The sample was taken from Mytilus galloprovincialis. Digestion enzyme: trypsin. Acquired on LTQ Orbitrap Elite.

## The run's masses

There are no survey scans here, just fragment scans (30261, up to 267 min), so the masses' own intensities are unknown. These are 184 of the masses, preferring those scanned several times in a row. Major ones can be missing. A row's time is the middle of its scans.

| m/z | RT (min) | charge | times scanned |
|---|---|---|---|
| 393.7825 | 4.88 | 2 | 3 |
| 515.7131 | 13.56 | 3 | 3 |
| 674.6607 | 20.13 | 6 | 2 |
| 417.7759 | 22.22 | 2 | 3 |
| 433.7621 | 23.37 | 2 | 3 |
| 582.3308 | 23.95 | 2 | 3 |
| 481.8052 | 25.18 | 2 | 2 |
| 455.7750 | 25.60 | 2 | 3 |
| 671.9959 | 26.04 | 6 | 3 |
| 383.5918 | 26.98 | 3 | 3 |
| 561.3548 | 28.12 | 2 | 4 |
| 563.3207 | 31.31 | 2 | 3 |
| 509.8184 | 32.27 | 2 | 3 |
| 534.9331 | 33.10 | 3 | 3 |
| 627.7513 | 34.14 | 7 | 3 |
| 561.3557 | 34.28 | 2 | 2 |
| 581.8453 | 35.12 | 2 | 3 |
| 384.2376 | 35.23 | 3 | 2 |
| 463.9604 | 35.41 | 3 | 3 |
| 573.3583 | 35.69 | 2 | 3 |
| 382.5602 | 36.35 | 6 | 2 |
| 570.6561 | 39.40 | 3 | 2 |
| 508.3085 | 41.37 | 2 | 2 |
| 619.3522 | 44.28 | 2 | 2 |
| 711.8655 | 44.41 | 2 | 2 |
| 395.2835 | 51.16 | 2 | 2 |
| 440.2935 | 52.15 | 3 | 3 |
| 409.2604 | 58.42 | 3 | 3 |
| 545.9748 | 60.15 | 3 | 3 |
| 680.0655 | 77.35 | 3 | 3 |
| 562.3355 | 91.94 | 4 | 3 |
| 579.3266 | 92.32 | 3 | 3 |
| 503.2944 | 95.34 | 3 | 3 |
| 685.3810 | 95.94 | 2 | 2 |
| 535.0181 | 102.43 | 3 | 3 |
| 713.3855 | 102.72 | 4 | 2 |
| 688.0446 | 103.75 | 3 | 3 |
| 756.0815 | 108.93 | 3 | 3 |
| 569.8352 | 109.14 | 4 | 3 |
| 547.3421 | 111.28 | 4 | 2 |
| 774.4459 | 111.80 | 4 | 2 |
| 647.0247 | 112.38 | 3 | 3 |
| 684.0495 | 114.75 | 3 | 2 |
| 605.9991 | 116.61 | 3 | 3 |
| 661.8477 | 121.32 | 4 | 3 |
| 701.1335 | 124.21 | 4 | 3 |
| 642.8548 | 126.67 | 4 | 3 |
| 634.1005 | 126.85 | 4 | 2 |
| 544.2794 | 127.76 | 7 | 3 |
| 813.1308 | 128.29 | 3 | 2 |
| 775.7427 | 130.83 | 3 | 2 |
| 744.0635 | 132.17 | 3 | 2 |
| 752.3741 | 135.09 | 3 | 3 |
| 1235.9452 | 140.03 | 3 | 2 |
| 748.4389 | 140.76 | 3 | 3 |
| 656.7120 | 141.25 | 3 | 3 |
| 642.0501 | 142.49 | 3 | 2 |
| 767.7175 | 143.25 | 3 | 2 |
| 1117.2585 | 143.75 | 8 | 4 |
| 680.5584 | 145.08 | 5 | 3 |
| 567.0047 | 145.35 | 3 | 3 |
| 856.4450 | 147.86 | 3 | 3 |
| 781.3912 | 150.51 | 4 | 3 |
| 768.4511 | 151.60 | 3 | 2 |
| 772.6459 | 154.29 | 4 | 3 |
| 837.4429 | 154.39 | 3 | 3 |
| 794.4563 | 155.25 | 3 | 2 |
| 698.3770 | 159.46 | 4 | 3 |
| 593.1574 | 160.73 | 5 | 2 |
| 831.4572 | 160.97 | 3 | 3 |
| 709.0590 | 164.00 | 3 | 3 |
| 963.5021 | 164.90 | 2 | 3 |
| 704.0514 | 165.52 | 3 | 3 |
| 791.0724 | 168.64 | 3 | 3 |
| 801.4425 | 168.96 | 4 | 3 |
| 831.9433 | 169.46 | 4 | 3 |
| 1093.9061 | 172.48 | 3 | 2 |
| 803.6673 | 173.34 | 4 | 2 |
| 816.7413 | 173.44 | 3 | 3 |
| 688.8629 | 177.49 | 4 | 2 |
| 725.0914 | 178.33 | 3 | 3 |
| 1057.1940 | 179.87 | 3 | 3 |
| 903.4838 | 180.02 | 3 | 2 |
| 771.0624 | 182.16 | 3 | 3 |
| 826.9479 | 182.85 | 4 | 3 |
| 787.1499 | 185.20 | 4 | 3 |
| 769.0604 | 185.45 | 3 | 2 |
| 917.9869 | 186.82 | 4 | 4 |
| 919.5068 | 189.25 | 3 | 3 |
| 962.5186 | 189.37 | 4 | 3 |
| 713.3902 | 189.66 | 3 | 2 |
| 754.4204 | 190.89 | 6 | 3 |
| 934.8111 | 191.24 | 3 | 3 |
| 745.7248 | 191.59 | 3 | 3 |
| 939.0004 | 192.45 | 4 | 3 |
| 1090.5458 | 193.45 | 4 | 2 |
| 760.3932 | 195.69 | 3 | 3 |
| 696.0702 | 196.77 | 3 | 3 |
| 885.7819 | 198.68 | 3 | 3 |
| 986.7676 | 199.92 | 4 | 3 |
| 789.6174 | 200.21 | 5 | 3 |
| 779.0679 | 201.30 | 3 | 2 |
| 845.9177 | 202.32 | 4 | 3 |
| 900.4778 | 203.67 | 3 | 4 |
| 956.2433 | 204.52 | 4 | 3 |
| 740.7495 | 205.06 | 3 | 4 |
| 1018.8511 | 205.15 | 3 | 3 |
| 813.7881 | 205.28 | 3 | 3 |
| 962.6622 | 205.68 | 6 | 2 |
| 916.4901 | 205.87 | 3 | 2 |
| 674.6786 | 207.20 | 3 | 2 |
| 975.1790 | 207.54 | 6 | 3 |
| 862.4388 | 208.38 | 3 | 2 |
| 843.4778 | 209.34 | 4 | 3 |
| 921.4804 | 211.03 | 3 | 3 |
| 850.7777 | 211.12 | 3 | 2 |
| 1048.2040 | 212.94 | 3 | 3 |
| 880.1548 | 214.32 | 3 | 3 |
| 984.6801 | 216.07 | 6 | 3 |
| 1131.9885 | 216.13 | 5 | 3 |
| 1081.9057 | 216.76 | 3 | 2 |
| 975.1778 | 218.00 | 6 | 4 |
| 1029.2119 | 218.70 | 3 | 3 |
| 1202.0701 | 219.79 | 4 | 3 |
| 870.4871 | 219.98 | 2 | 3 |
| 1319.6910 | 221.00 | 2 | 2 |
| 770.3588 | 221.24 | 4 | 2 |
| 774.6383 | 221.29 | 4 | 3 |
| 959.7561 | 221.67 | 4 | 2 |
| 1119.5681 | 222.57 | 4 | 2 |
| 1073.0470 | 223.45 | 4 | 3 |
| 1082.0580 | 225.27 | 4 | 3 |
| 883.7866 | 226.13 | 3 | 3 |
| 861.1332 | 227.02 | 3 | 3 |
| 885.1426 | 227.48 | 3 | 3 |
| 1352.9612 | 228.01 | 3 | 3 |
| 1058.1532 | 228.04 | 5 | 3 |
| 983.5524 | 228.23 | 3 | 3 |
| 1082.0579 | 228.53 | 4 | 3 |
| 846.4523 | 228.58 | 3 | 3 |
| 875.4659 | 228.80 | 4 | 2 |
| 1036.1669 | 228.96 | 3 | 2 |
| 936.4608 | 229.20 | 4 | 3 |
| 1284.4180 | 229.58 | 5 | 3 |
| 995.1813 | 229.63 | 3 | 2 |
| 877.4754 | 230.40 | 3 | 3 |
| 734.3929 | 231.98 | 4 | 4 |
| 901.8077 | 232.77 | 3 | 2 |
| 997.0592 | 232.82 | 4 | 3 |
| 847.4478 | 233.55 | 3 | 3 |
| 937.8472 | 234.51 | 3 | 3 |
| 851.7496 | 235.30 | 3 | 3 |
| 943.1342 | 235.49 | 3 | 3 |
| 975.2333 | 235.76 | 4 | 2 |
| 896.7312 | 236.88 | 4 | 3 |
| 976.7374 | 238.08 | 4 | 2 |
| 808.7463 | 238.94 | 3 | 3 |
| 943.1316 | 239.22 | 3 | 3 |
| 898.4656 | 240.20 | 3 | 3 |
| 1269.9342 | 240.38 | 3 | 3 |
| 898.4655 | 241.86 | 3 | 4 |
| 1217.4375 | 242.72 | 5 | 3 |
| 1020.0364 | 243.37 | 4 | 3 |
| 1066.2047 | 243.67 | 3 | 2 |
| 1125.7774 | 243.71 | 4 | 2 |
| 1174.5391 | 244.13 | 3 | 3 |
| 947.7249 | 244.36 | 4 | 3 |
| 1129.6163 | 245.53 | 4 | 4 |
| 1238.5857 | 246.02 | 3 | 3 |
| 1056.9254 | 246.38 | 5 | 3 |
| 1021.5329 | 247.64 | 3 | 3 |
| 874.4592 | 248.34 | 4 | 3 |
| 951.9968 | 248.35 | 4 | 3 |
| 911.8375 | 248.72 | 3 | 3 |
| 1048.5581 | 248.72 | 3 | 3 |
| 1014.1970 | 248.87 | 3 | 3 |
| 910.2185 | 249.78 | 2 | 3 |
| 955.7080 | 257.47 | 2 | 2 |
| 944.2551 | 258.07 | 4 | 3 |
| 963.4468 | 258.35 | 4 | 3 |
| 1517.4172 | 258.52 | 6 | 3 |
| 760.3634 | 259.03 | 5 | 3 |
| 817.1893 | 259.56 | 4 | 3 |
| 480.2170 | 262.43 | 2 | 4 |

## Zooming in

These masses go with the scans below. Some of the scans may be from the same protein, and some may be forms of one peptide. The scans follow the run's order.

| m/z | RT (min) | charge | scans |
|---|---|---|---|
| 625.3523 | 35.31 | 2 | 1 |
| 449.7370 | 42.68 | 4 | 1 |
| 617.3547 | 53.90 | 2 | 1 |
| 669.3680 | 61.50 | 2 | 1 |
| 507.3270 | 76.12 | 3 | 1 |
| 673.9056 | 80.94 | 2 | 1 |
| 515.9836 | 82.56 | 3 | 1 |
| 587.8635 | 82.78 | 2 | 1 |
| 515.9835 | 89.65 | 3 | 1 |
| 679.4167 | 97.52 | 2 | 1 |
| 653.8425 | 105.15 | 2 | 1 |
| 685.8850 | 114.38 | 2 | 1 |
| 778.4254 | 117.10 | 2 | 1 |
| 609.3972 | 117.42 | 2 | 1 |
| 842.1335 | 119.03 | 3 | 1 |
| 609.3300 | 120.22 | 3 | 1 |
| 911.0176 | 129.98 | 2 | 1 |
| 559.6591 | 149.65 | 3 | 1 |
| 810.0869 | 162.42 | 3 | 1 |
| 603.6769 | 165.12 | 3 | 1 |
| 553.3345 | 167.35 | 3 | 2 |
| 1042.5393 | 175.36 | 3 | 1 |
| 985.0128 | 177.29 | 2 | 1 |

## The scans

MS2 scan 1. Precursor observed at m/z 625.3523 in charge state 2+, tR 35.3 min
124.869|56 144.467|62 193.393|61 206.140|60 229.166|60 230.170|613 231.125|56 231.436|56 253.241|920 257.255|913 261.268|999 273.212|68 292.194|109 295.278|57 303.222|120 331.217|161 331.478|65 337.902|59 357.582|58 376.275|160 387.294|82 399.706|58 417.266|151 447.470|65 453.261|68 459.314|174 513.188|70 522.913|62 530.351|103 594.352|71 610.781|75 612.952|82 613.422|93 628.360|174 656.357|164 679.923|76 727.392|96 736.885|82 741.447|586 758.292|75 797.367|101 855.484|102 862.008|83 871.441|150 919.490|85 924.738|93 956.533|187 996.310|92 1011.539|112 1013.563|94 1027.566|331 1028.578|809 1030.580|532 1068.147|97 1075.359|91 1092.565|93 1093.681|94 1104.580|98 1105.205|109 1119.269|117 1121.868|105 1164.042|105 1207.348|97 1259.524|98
Peptide call: (tmt)-TNPNAM(ox)K(tmt), 0.90
Source protein: phosphoenolpyruvate carboxykinase (GTP) (MGAL_10B018446, A0A8B6CG53)
Identified fragments:
mz,ion
230.170,cleaved tag
303.222,a1
331.217,b1
376.275,y1
417.266,a2
459.314,y2-CH4SO
530.351,y3-CH4SO
594.352,y3
628.360,a4
656.357,b4
727.392,b5
741.447,y5-CH4SO
855.484,y6-CH4SO
919.490,y6

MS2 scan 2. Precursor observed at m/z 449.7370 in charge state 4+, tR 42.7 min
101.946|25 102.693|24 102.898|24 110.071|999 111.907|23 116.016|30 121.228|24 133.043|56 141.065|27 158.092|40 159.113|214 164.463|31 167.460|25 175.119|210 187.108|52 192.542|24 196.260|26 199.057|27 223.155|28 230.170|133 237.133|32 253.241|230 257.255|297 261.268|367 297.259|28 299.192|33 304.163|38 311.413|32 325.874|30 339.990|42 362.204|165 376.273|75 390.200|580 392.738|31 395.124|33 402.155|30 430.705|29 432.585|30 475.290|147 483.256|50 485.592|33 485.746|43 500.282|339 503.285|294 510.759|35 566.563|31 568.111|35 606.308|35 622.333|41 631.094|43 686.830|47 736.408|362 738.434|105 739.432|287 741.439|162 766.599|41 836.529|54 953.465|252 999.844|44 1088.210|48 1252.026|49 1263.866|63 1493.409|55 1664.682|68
Peptide call: (tmt)-C(cam)IHSVGC(cam)PRPVER, 0.99
Source protein: phosphoenolpyruvate carboxykinase (GTP) (MGAL_10B018446, A0A8B6CG53)
Identified fragments:
mz,ion
110.071,immonium H
133.043,immonium C(cam)
158.092,y1-NH3
159.113,int SV-CO
175.119,y1
187.108,int SV
230.170,cleaved tag
304.163,y2
362.204,a1
390.200,b1
475.290,a2
483.256,y4-NH3
485.746,y8 2+
500.282,y4
503.285,b2
622.333,b3-H2O
736.408,y6-NH3
953.465,y8-NH3

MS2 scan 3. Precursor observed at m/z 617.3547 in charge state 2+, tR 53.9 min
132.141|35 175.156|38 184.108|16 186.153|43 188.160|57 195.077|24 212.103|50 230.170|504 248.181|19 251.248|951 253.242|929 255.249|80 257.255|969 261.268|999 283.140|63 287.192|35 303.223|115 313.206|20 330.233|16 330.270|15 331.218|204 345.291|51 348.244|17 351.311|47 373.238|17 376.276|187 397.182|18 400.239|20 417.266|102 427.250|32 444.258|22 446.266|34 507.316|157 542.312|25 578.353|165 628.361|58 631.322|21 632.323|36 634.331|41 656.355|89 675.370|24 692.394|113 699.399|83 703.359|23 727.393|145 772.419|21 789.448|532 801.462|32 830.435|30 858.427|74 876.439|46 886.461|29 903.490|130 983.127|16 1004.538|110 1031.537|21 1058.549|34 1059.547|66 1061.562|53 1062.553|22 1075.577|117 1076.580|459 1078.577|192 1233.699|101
Against scan 1, the neutral mass is about 16.00 Da lighter. Shared peaks include that scan's b1, b4, b5 and y1. Moved by the same mass: scan 1's y3 to 578.353, y6 to 903.490.
Peptide call: (tmt)-TNPNAMK(tmt), 0.99
Source protein: phosphoenolpyruvate carboxykinase (GTP) (MGAL_10B018446, A0A8B6CG53)
Identified fragments:
mz,ion
230.170,cleaved tag
283.140,int PNA
303.223,a1
331.218,b1
376.276,y1
397.182,int NPNA
417.266,a2
427.250,b2-H2O
507.316,y2
542.312,b3
578.353,y3
628.361,a4
656.355,b4
675.370,y4-NH3
692.394,y4
699.399,a5
727.393,b5
772.419,y5-NH3
789.448,y5
830.435,a6
858.427,b6
886.461,y6-NH3
903.490,y6
1233.699,prec

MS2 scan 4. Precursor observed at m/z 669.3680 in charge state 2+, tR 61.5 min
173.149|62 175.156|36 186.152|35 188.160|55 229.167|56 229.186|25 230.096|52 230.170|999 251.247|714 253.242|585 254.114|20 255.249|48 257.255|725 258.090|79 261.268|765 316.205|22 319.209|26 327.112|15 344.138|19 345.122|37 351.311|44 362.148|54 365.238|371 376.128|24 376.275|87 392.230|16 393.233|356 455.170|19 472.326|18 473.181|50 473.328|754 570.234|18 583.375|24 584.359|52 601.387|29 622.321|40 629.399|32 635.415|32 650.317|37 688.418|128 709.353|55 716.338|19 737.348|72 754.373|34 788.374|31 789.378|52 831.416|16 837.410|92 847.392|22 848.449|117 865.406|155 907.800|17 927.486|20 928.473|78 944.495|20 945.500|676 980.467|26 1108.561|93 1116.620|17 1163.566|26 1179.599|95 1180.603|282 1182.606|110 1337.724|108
Peptide call: (tmt)-YPC(cam)SQPK(tmt), 0.99
Source protein: Uncharacterized protein (MGAL_10B003066, A0A8B6E0K4)
Identified fragments:
mz,ion
230.170,cleaved tag
327.112,int PC(cam)S-H2O
345.122,int PC(cam)S
365.238,a1
376.128,int C(cam)SQ
376.275,y1
393.233,b1
473.181,int PC(cam)SQ
473.328,y2
570.234,int PC(cam)SQP
583.375,y3-H2O
584.359,y3-NH3
601.387,y3
622.321,a3
650.317,b3
688.418,y4
709.353,a4
737.348,b4
831.416,y5-NH3
837.410,a5
847.392,b5-H2O
848.449,y5
865.406,b5
927.486,y6-H2O
928.473,y6-NH3
945.500,y6
1337.724,prec

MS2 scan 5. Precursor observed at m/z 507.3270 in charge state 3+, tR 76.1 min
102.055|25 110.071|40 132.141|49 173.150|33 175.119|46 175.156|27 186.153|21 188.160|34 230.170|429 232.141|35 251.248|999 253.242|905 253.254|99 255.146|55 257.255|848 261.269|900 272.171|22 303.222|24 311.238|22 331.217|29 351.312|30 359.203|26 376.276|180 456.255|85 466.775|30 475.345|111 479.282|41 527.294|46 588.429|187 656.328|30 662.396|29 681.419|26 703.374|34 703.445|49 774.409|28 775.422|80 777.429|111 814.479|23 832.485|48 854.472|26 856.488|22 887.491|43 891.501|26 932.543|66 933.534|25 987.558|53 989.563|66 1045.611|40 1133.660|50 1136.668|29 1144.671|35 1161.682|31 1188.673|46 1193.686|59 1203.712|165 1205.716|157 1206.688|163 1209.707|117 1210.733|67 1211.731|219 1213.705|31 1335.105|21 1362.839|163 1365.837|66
Peptide call: (tmt)-TK(tmt)EDLVK(tmt), 0.90
Source protein: Endoplasmic reticulum transmembrane protein (MGAL_10B048611, A0A8B6F1A7)
Identified fragments:
mz,ion
102.055,immonium E
230.170,cleaved tag
303.222,a1
331.217,b1
376.276,y1
466.775,b4 2+
475.345,y2
588.429,y3
703.445,y4
814.479,y5-H2O
832.485,y5
932.543,b4
1045.611,b5

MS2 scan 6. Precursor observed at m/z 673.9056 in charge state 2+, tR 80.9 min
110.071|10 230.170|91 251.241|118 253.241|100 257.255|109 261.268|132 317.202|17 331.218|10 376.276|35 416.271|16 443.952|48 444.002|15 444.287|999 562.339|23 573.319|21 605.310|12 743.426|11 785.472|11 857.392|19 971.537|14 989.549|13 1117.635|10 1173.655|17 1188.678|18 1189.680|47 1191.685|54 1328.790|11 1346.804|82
Peptide call: (tmt)-SVAQQLDK(tmt), 0.80
Source protein: Endoplasmic reticulum transmembrane protein (MGAL_10B048611, A0A8B6F1A7), if the peptide is right
Identified fragments:
mz,ion
230.170,cleaved tag
317.202,b1
376.276,y1
416.271,b2
743.426,b5
971.537,b7
1346.804,prec

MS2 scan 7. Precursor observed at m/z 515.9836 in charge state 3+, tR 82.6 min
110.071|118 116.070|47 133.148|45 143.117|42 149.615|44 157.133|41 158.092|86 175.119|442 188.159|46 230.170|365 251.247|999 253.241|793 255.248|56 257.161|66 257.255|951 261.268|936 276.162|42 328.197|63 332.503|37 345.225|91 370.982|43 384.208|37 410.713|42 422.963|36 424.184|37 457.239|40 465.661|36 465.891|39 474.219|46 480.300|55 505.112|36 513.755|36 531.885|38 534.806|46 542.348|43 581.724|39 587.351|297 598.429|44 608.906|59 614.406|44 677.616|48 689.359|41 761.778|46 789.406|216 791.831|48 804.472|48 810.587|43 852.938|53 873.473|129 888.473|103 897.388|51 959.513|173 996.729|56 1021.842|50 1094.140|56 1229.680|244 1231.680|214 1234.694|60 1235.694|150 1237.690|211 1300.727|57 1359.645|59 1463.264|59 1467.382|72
Peptide call: (tmt)-K(tmt)AVSDLEAVR, 0.99
Source protein: Endoplasmic reticulum transmembrane protein (MGAL_10B048611, A0A8B6F1A7)
Identified fragments:
mz,ion
158.092,y1-NH3
175.119,y1
230.170,cleaved tag
257.161,y2-NH3
328.197,y3-NH3
345.225,y3
457.239,y4-NH3
480.300,b5 2+
587.351,y5
789.406,y7
888.473,y8
959.513,y9

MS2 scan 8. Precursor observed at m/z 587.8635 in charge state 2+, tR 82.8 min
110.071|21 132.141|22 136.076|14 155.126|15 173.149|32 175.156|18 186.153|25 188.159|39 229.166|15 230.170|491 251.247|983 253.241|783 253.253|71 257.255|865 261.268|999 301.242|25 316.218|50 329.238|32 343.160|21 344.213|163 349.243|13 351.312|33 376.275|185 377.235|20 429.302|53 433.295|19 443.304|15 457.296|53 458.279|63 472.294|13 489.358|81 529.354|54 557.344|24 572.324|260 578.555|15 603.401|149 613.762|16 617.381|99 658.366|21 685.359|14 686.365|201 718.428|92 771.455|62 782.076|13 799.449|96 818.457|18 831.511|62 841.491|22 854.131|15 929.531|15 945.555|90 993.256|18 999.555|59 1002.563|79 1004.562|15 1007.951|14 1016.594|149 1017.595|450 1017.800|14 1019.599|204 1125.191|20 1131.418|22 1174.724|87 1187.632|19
Peptide call: (tmt)-VEVPSGK(tmt) picked at isotope +1, 0.40
Source protein: Uncharacterized protein (MGAL_10B087800, A0A8B6HRU8), if the peptide is right
Identified fragments:
mz,ion
230.170,cleaved tag
301.242,a1
329.238,b1
376.275,y1
433.295,y2
458.279,b2
529.354,a3
557.344,b3
617.381,y4

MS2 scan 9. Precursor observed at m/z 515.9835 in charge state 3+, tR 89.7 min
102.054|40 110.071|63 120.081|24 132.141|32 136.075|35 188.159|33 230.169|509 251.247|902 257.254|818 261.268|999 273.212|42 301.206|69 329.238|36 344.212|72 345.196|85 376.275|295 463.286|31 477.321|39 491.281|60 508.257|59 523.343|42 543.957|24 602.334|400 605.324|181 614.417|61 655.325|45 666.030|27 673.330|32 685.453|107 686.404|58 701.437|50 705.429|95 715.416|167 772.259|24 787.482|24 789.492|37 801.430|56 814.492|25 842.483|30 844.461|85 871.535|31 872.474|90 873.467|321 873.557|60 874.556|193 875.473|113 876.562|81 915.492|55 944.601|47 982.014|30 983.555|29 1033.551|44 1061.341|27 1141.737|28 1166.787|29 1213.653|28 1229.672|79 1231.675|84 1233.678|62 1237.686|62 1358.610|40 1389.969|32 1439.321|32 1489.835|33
Peptide call: (tmt)-AVSDLEAVRK(tmt), 0.99
Source protein: Endoplasmic reticulum transmembrane protein (MGAL_10B048611, A0A8B6F1A7)
Identified fragments:
mz,ion
102.054,immonium E
230.169,cleaved tag
273.212,a1
301.206,b1
376.275,y1
602.334,b4
614.417,y3-NH3
685.453,y4-NH3
715.416,b5
814.492,y5-NH3
844.461,b6
915.492,b7
944.601,y6

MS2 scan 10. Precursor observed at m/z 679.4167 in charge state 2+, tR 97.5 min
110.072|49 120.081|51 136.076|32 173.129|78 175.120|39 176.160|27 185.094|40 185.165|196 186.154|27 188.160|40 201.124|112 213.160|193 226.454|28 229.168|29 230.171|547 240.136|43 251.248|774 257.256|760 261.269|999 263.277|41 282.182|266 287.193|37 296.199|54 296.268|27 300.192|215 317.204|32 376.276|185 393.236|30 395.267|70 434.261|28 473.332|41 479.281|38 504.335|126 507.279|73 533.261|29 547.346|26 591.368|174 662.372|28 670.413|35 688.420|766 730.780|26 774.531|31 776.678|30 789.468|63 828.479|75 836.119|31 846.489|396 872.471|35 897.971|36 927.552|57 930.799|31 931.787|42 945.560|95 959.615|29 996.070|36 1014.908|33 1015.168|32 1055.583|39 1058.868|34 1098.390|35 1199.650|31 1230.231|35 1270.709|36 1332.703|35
Peptide call: VLSLVGTPSQK(tmt), 0.99
Source protein: mitogen-activated protein kinase (V9P9M1)
Identified fragments:
mz,ion
185.165,a2
213.160,b2
230.171,cleaved tag
282.182,b3-H2O
300.192,b3
376.276,y1
395.267,b4-H2O
504.335,y2
591.368,y3
670.413,b7
688.420,y4
789.468,y5
828.479,y6-H2O
846.489,y6
927.552,y7-H2O
945.560,y7

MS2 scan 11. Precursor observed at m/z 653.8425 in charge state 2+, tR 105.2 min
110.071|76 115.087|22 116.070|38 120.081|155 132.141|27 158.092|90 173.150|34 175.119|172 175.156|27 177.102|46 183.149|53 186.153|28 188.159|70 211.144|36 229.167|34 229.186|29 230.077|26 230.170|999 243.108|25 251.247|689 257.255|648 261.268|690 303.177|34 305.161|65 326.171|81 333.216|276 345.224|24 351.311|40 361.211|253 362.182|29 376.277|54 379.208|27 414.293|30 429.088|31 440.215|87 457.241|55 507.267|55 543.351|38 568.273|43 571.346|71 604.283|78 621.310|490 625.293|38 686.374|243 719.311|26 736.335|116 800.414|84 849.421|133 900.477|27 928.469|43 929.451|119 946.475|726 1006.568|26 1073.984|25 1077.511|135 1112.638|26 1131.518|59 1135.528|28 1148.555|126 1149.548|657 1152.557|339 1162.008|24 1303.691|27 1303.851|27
Peptide call: (tmt)-MPLDNQGFR, 0.99
Source protein: Uncharacterized protein (MGAL_10B087800, A0A8B6HRU8)
Identified fragments:
mz,ion
120.081,immonium F
158.092,y1-NH3
175.119,y1
230.170,cleaved tag
305.161,y2-NH3
326.171,int PLD
333.216,a1
361.211,b1
362.182,y3-NH3
379.208,y3
440.215,int PLDN
507.267,y4
543.351,a3
568.273,int PLDNQ
571.346,b3
604.283,y5-NH3
621.310,y5
625.293,int PLDNQG
686.374,b4
719.311,y6-NH3
736.335,y6
800.414,b5
849.421,y7
900.477,a6
928.469,b6
929.451,y8-NH3
946.475,y8

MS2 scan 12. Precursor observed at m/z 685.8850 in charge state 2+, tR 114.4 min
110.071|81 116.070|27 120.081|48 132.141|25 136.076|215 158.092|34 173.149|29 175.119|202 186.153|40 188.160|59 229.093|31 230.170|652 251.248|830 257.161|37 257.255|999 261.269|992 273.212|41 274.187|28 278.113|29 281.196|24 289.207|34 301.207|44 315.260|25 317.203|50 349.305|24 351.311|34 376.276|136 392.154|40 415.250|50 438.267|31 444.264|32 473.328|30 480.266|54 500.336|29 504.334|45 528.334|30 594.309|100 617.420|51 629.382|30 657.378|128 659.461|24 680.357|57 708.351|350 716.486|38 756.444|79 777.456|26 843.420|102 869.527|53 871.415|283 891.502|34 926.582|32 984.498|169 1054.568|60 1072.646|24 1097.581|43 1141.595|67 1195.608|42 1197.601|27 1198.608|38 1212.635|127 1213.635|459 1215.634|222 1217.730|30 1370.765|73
Peptide call: (tmt)-SYNNYLIVR, 0.99
Source protein: Uncharacterized protein (MGAL_10B087800, A0A8B6HRU8)
Identified fragments:
mz,ion
136.076,immonium Y
158.092,y1-NH3
175.119,y1
230.170,cleaved tag
257.161,y2-NH3
274.187,y2
289.207,a1
317.203,b1
392.154,int YNN
480.266,b2
594.309,b3
680.357,a4
708.351,b4
777.456,y6
843.420,a5
871.415,b5
891.502,y7
984.498,b6
1054.568,y8
1097.581,b7
1370.765,prec

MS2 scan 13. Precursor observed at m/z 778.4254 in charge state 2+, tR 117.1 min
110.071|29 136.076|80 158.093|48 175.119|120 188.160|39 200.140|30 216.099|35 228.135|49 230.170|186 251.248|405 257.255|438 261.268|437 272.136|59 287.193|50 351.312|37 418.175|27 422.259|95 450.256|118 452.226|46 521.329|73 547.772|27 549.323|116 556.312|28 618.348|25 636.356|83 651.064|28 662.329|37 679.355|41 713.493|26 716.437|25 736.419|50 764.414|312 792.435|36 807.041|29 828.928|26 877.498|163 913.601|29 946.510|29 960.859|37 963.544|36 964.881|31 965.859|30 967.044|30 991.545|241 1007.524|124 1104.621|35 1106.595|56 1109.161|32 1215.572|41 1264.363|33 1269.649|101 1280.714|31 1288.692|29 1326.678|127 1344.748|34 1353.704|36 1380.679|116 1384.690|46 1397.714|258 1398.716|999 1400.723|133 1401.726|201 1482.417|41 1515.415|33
Peptide call: (tmt)-GYVSQLNIYNR, 0.99
Source protein: Uncharacterized protein (MGAL_10B087800, A0A8B6HRU8)
Identified fragments:
mz,ion
136.076,immonium Y
158.093,y1-NH3
175.119,y1
230.170,cleaved tag
272.136,y2-NH3
287.193,b1
422.259,a2
450.256,b2
452.226,y3
521.329,a3
549.323,b3
618.348,b4-H2O
636.356,b4
662.329,y5-NH3
679.355,y5
736.419,a5
764.414,b5
792.435,y6
877.498,b6
963.544,a7
991.545,b7
1007.524,y8
1104.621,b8
1106.595,y9
1269.649,y10

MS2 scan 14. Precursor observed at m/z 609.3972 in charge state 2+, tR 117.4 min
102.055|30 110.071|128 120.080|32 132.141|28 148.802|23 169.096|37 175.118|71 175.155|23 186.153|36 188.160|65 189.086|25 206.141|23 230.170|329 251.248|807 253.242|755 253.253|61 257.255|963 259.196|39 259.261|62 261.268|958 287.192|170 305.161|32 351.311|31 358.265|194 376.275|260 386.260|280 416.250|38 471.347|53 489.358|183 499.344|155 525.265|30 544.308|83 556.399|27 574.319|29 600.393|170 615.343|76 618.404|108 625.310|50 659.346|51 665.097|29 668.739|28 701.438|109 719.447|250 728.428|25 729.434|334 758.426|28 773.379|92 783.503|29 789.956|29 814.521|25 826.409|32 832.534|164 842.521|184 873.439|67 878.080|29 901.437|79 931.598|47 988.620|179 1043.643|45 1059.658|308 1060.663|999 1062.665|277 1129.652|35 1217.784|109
Peptide call: (tmt)-GVLTELK(tmt), 0.99
Source protein: phosphoenolpyruvate carboxykinase (GTP) (MGAL_10B018446, A0A8B6CG53)
Identified fragments:
mz,ion
102.055,immonium E
230.170,cleaved tag
259.196,a1
287.192,b1
358.265,a2
376.275,y1
386.260,b2
471.347,a3
489.358,y2
499.344,b3
600.393,b4
618.404,y3
701.438,y4-H2O
719.447,y4
729.434,b5
814.521,y5-H2O
832.534,y5
842.521,b6
931.598,y6
1217.784,prec

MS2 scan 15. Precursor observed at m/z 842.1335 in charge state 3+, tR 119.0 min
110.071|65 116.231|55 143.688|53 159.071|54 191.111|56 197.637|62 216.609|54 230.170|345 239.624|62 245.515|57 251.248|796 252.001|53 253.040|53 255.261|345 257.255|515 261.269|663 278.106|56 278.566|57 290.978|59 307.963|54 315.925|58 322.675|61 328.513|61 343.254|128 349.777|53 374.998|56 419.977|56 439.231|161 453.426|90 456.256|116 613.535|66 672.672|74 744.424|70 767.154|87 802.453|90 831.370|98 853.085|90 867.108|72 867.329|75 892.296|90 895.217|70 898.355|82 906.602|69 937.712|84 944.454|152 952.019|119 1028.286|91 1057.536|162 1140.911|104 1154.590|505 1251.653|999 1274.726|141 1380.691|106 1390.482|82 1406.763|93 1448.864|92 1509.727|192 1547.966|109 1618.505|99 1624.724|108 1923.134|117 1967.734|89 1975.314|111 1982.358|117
Peptide call: (tmt)-ITVK(tmt)DEEPPIITNC(cam)PPSR, 0.99
Source protein: Uncharacterized protein (MGAL_10B087800, A0A8B6HRU8)
Identified fragments:
mz,ion
230.170,cleaved tag
343.254,b1
439.231,y4-NH3
456.256,y4
831.370,y7
944.454,y8
1057.536,y9
1154.590,y10
1251.653,y11
1380.691,y12
1509.727,y13

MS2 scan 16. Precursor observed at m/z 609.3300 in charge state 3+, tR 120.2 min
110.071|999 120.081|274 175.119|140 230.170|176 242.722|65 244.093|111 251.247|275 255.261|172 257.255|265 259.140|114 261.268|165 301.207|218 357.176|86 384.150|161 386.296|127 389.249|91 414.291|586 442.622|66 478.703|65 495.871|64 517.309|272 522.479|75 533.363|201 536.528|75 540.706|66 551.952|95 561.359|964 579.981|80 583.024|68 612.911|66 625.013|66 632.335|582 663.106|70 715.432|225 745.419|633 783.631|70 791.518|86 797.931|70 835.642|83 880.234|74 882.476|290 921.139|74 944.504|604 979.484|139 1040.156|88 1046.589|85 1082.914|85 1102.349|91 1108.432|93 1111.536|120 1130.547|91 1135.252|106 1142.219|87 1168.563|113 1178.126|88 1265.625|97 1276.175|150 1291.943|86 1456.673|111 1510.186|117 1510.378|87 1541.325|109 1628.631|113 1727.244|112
Peptide call: (tmt)-ALFPGNDHIDQLTR, 0.99
Source protein: mitogen-activated protein kinase (V9P9M1)
Identified fragments:
mz,ion
110.071,immonium H
120.081,immonium F
175.119,y1
230.170,cleaved tag
244.093,int DQ
259.140,y2-NH3
301.207,b1
357.176,int IDQ
384.150,int PGND
386.296,a2
389.249,y3
414.291,b2
517.309,y4
533.363,a3
561.359,b3
632.335,y5
715.432,b5
745.419,y6
882.476,y7
944.504,b7
1168.563,y10
1265.625,y11

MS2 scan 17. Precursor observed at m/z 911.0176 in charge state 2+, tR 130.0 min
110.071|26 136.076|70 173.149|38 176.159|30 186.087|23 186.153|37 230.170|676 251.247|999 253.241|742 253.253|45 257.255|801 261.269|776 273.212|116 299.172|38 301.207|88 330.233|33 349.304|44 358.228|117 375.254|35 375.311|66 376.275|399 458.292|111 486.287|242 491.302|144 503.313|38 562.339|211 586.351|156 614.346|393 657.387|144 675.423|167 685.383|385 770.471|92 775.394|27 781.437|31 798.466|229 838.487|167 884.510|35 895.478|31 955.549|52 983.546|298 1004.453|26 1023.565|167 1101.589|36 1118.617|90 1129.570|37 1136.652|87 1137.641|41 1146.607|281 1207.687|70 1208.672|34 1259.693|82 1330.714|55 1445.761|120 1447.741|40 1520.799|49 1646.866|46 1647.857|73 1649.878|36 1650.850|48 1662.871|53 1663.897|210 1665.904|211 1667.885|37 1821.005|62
Peptide call: (tmt)-AGQQALNAYLADK(tmt), 0.99
Source protein: Elongation factor 1-beta (MGAL_10B089654, A0A8B6H785)
Identified fragments:
mz,ion
136.076,immonium Y
186.087,int GQ
230.170,cleaved tag
273.212,a1
299.172,int ALN
301.207,b1
330.233,a2
358.228,b2
376.275,y1
458.292,a3
486.287,b3
491.302,y2
562.339,y3
586.351,a4
614.346,b4
657.387,a5
675.423,y4
685.383,b5
770.471,a6
781.437,b6-NH3
798.466,b6
838.487,y5
895.478,b7-NH3
955.549,a8
983.546,b8
1023.565,y7
1118.617,a9
1136.652,y8
1146.607,b9
1207.687,y9
1259.693,b10
1445.761,b12

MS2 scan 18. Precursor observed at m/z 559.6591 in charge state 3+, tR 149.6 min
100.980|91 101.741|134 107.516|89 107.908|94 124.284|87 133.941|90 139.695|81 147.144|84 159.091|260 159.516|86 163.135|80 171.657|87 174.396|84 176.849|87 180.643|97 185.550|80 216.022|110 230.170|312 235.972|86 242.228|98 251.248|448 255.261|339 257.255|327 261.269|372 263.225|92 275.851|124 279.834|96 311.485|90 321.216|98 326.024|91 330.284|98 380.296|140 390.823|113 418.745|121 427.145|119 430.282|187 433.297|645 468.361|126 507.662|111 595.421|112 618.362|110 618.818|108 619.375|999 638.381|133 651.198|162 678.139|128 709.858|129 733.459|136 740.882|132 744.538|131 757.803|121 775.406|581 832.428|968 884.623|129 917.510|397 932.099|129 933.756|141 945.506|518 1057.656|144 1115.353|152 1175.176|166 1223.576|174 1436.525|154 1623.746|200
Peptide call: (tmt)-TVETDGLIWGK(tmt), 0.99
Source protein: Elongation factor 1-beta (MGAL_10B089654, A0A8B6H785)
Identified fragments:
mz,ion
159.091,immonium W
230.170,cleaved tag
430.282,b2
433.297,y2
619.375,y3
775.406,b5
832.428,b6
917.510,a7
945.506,b7

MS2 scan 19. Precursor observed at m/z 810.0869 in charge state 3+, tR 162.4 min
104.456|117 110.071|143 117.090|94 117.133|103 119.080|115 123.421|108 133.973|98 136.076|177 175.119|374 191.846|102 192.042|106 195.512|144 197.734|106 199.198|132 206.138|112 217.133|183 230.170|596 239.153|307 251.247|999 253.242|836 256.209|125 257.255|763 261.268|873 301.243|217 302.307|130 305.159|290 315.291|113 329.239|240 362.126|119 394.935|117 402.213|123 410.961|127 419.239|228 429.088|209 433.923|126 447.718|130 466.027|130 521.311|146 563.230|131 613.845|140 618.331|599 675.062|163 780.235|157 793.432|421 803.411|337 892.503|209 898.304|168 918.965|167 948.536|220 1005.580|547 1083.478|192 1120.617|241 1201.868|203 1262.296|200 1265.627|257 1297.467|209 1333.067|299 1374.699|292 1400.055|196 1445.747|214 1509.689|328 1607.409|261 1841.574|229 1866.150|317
Peptide call: (tmt)-VSSN(deam)GQYADRDIVQFVPFR, 0.80
Source protein: C2 domain-containing protein (MGAL_10B032472, A0A8B6EX76), if the peptide is right
Identified fragments:
mz,ion
136.076,immonium Y
175.119,y1
230.170,cleaved tag
301.243,a1
305.159,y2-NH3
329.239,b1
402.213,y3-NH3
419.239,y3
618.331,b4
793.432,y6
803.411,b6
892.503,y7
1005.580,y8
1120.617,y9
1374.699,y11-NH3
1445.747,y12-NH3

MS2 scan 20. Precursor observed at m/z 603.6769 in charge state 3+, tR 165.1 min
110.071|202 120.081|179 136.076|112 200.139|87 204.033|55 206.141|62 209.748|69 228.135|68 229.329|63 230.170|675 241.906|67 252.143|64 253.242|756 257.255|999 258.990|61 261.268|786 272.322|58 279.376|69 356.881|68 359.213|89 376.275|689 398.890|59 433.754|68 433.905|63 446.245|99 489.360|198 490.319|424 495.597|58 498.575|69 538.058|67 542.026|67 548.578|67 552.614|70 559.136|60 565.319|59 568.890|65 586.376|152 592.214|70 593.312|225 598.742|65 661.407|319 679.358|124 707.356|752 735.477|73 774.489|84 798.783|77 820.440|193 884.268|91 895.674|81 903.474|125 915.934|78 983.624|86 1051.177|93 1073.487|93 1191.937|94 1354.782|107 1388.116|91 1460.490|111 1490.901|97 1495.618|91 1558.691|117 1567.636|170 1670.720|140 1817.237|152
Peptide call: (tmt)-ESFNLTNLGDLK(tmt), 0.99
Source protein: phosphoenolpyruvate carboxykinase (GTP) (MGAL_10B018446, A0A8B6CG53)
Identified fragments:
mz,ion
120.081,immonium F
230.170,cleaved tag
359.213,b1
376.275,y1
446.245,b2
489.360,y2
565.319,a3
586.376,y3-H2O
593.312,b3
661.407,y4
679.358,a4
707.356,b4
774.489,y5
820.440,b5
903.474,b6-H2O

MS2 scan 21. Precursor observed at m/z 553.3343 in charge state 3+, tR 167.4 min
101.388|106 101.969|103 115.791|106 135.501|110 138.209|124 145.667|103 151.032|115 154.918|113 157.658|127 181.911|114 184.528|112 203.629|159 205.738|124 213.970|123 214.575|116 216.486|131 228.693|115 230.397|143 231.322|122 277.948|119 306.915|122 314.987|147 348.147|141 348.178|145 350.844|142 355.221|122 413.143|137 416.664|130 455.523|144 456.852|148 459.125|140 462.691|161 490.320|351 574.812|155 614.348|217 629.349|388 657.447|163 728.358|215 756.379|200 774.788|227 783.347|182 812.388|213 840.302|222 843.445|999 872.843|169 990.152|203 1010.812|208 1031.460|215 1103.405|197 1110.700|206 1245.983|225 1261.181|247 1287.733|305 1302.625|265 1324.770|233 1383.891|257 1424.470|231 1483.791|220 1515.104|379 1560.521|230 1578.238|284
Peptide call: (tmt)-NADVVDILVGGK(tmt), 0.40
Source protein: Uncharacterized protein (MGAL_10B087800, A0A8B6HRU8), if the peptide is right
Identified fragments:
mz,ion
490.320,y3
629.349,b4
843.445,b6
1110.700,y9-H2O

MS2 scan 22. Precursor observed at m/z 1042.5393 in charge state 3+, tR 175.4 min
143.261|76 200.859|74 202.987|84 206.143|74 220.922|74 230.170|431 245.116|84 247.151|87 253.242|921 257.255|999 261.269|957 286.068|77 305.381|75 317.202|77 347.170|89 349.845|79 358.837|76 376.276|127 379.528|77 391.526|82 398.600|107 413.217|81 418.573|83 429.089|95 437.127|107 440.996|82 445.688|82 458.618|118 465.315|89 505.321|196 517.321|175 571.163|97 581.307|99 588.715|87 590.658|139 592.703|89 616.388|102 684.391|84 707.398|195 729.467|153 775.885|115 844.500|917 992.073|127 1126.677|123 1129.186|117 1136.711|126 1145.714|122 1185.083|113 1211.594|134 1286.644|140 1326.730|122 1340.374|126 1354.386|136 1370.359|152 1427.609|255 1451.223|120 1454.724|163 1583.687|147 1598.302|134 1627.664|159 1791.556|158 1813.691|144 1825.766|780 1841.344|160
Peptide call: (tmt)-SSIVLDVK(tmt)PWDDETDMEAMEK(tmt), 0.99
Source protein: Elongation factor 1-beta (MGAL_10B089654, A0A8B6H785)
Identified fragments:
mz,ion
230.170,cleaved tag
317.202,b1
376.276,y1
505.321,y2
517.321,b3
616.388,b4
707.398,y4
729.467,b5
844.500,b6
1427.609,y10
1825.766,y13

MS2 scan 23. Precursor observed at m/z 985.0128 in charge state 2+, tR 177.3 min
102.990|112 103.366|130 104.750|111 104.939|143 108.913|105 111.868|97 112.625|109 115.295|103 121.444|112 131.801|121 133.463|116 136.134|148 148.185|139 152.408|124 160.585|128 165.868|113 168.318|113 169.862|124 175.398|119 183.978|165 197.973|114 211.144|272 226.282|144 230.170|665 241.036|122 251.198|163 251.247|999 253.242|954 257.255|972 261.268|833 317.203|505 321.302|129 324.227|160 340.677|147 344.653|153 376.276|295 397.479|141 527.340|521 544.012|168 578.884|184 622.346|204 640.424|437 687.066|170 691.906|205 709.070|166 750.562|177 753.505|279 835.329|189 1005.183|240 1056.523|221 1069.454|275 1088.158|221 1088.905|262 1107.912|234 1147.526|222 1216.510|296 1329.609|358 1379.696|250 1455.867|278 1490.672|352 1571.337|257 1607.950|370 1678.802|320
Peptide call: (tmt)-SPLIIFGDC(cam)DMDK(tmt), 0.99
Source protein: Formyltetrahydrofolate dehydrogenase (MGAL_10B056809, A0A8B6EE15)
Identified fragments:
mz,ion
230.170,cleaved tag
317.203,b1
376.276,y1
527.340,b3
622.346,y3
640.424,b4
753.505,b5
1069.454,y7
1216.510,y8
1329.609,y9

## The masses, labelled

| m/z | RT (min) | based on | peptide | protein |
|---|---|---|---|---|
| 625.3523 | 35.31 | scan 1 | (tmt)-TNPNAM(ox)K(tmt) | phosphoenolpyruvate carboxykinase (GTP) (A0A8B6CG53) |
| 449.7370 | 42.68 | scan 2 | (tmt)-C(cam)IHSVGC(cam)PRPVER | phosphoenolpyruvate carboxykinase (GTP) (A0A8B6CG53) |
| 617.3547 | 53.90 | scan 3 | (tmt)-TNPNAMK(tmt) | phosphoenolpyruvate carboxykinase (GTP) (A0A8B6CG53) |
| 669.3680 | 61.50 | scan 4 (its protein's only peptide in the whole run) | (tmt)-YPC(cam)SQPK(tmt) | Uncharacterized protein (A0A8B6E0K4) (rests on one peptide) |
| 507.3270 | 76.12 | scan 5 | (tmt)-TK(tmt)EDLVK(tmt) | Endoplasmic reticulum transmembrane protein (A0A8B6F1A7) |
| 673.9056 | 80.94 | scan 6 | (tmt)-SVAQQLDK(tmt) (uncertain) | Endoplasmic reticulum transmembrane protein (A0A8B6F1A7), if the peptide is right |
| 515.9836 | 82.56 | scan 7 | (tmt)-K(tmt)AVSDLEAVR | Endoplasmic reticulum transmembrane protein (A0A8B6F1A7) |
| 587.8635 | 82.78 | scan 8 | (tmt)-VEVPSGK(tmt) picked at isotope +1 (only a guess) | Uncharacterized protein (A0A8B6HRU8), if the peptide is right |
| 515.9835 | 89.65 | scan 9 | (tmt)-AVSDLEAVRK(tmt) | Endoplasmic reticulum transmembrane protein (A0A8B6F1A7) |
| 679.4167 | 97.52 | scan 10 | VLSLVGTPSQK(tmt) | mitogen-activated protein kinase (V9P9M1) |
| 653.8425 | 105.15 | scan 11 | (tmt)-MPLDNQGFR | Uncharacterized protein (A0A8B6HRU8) |
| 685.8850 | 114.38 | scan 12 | (tmt)-SYNNYLIVR | Uncharacterized protein (A0A8B6HRU8) |
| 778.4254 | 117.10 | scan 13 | (tmt)-GYVSQLNIYNR | Uncharacterized protein (A0A8B6HRU8) |
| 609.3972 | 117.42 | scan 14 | (tmt)-GVLTELK(tmt) | phosphoenolpyruvate carboxykinase (GTP) (A0A8B6CG53) |
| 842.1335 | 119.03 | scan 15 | (tmt)-ITVK(tmt)DEEPPIITNC(cam)PPSR | Uncharacterized protein (A0A8B6HRU8) |
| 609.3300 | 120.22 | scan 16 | (tmt)-ALFPGNDHIDQLTR | mitogen-activated protein kinase (V9P9M1) |
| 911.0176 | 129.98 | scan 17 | (tmt)-AGQQALNAYLADK(tmt) | Elongation factor 1-beta (A0A8B6H785) |
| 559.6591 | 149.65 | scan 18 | (tmt)-TVETDGLIWGK(tmt) | Elongation factor 1-beta (A0A8B6H785) |
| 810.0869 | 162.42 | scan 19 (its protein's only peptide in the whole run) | (tmt)-VSSN(deam)GQYADRDIVQFVPFR (uncertain) | C2 domain-containing protein (A0A8B6EX76), if the peptide is right (rests on one peptide) |
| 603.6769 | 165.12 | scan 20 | (tmt)-ESFNLTNLGDLK(tmt) | phosphoenolpyruvate carboxykinase (GTP) (A0A8B6CG53) |
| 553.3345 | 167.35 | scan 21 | (tmt)-NADVVDILVGGK(tmt) (only a guess) | Uncharacterized protein (A0A8B6HRU8), if the peptide is right |
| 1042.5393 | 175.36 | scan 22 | (tmt)-SSIVLDVK(tmt)PWDDETDMEAMEK(tmt) | Elongation factor 1-beta (A0A8B6H785) |
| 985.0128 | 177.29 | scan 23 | (tmt)-SPLIIFGDC(cam)DMDK(tmt) | Formyltetrahydrofolate dehydrogenase (A0A8B6EE15) |

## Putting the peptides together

- Scans 1, 2, 3, 14 and 20: 4 peptides of phosphoenolpyruvate carboxykinase (GTP) (MGAL_10B018446, A0A8B6CG53). These scans cover residues 85-91, 214-226, 366-372 and 585-596 of its 646 residues.
- Scans 5, 7 and 9: 3 peptides of Endoplasmic reticulum transmembrane protein (MGAL_10B048611, A0A8B6F1A7). These scans cover residues 181-187 and 194-204 of its 235 residues. Scan 6 may belong here too.
- Scans 10 and 16: 2 peptides of mitogen-activated protein kinase (V9P9M1). These scans cover residues 223-247 of its 353 residues.
- Scans 11, 12, 13 and 15: 4 peptides of Uncharacterized protein (MGAL_10B087800, A0A8B6HRU8). These scans cover residues 289-297, 1249-1266 and 2595-2614 of its 2948 residues. Scans 8 and 21 may belong here too.
- Scans 17, 18 and 22: 3 peptides of Elongation factor 1-beta (MGAL_10B089654, A0A8B6H785). These scans cover residues 37-49, 160-180 and 184-194 of its 245 residues.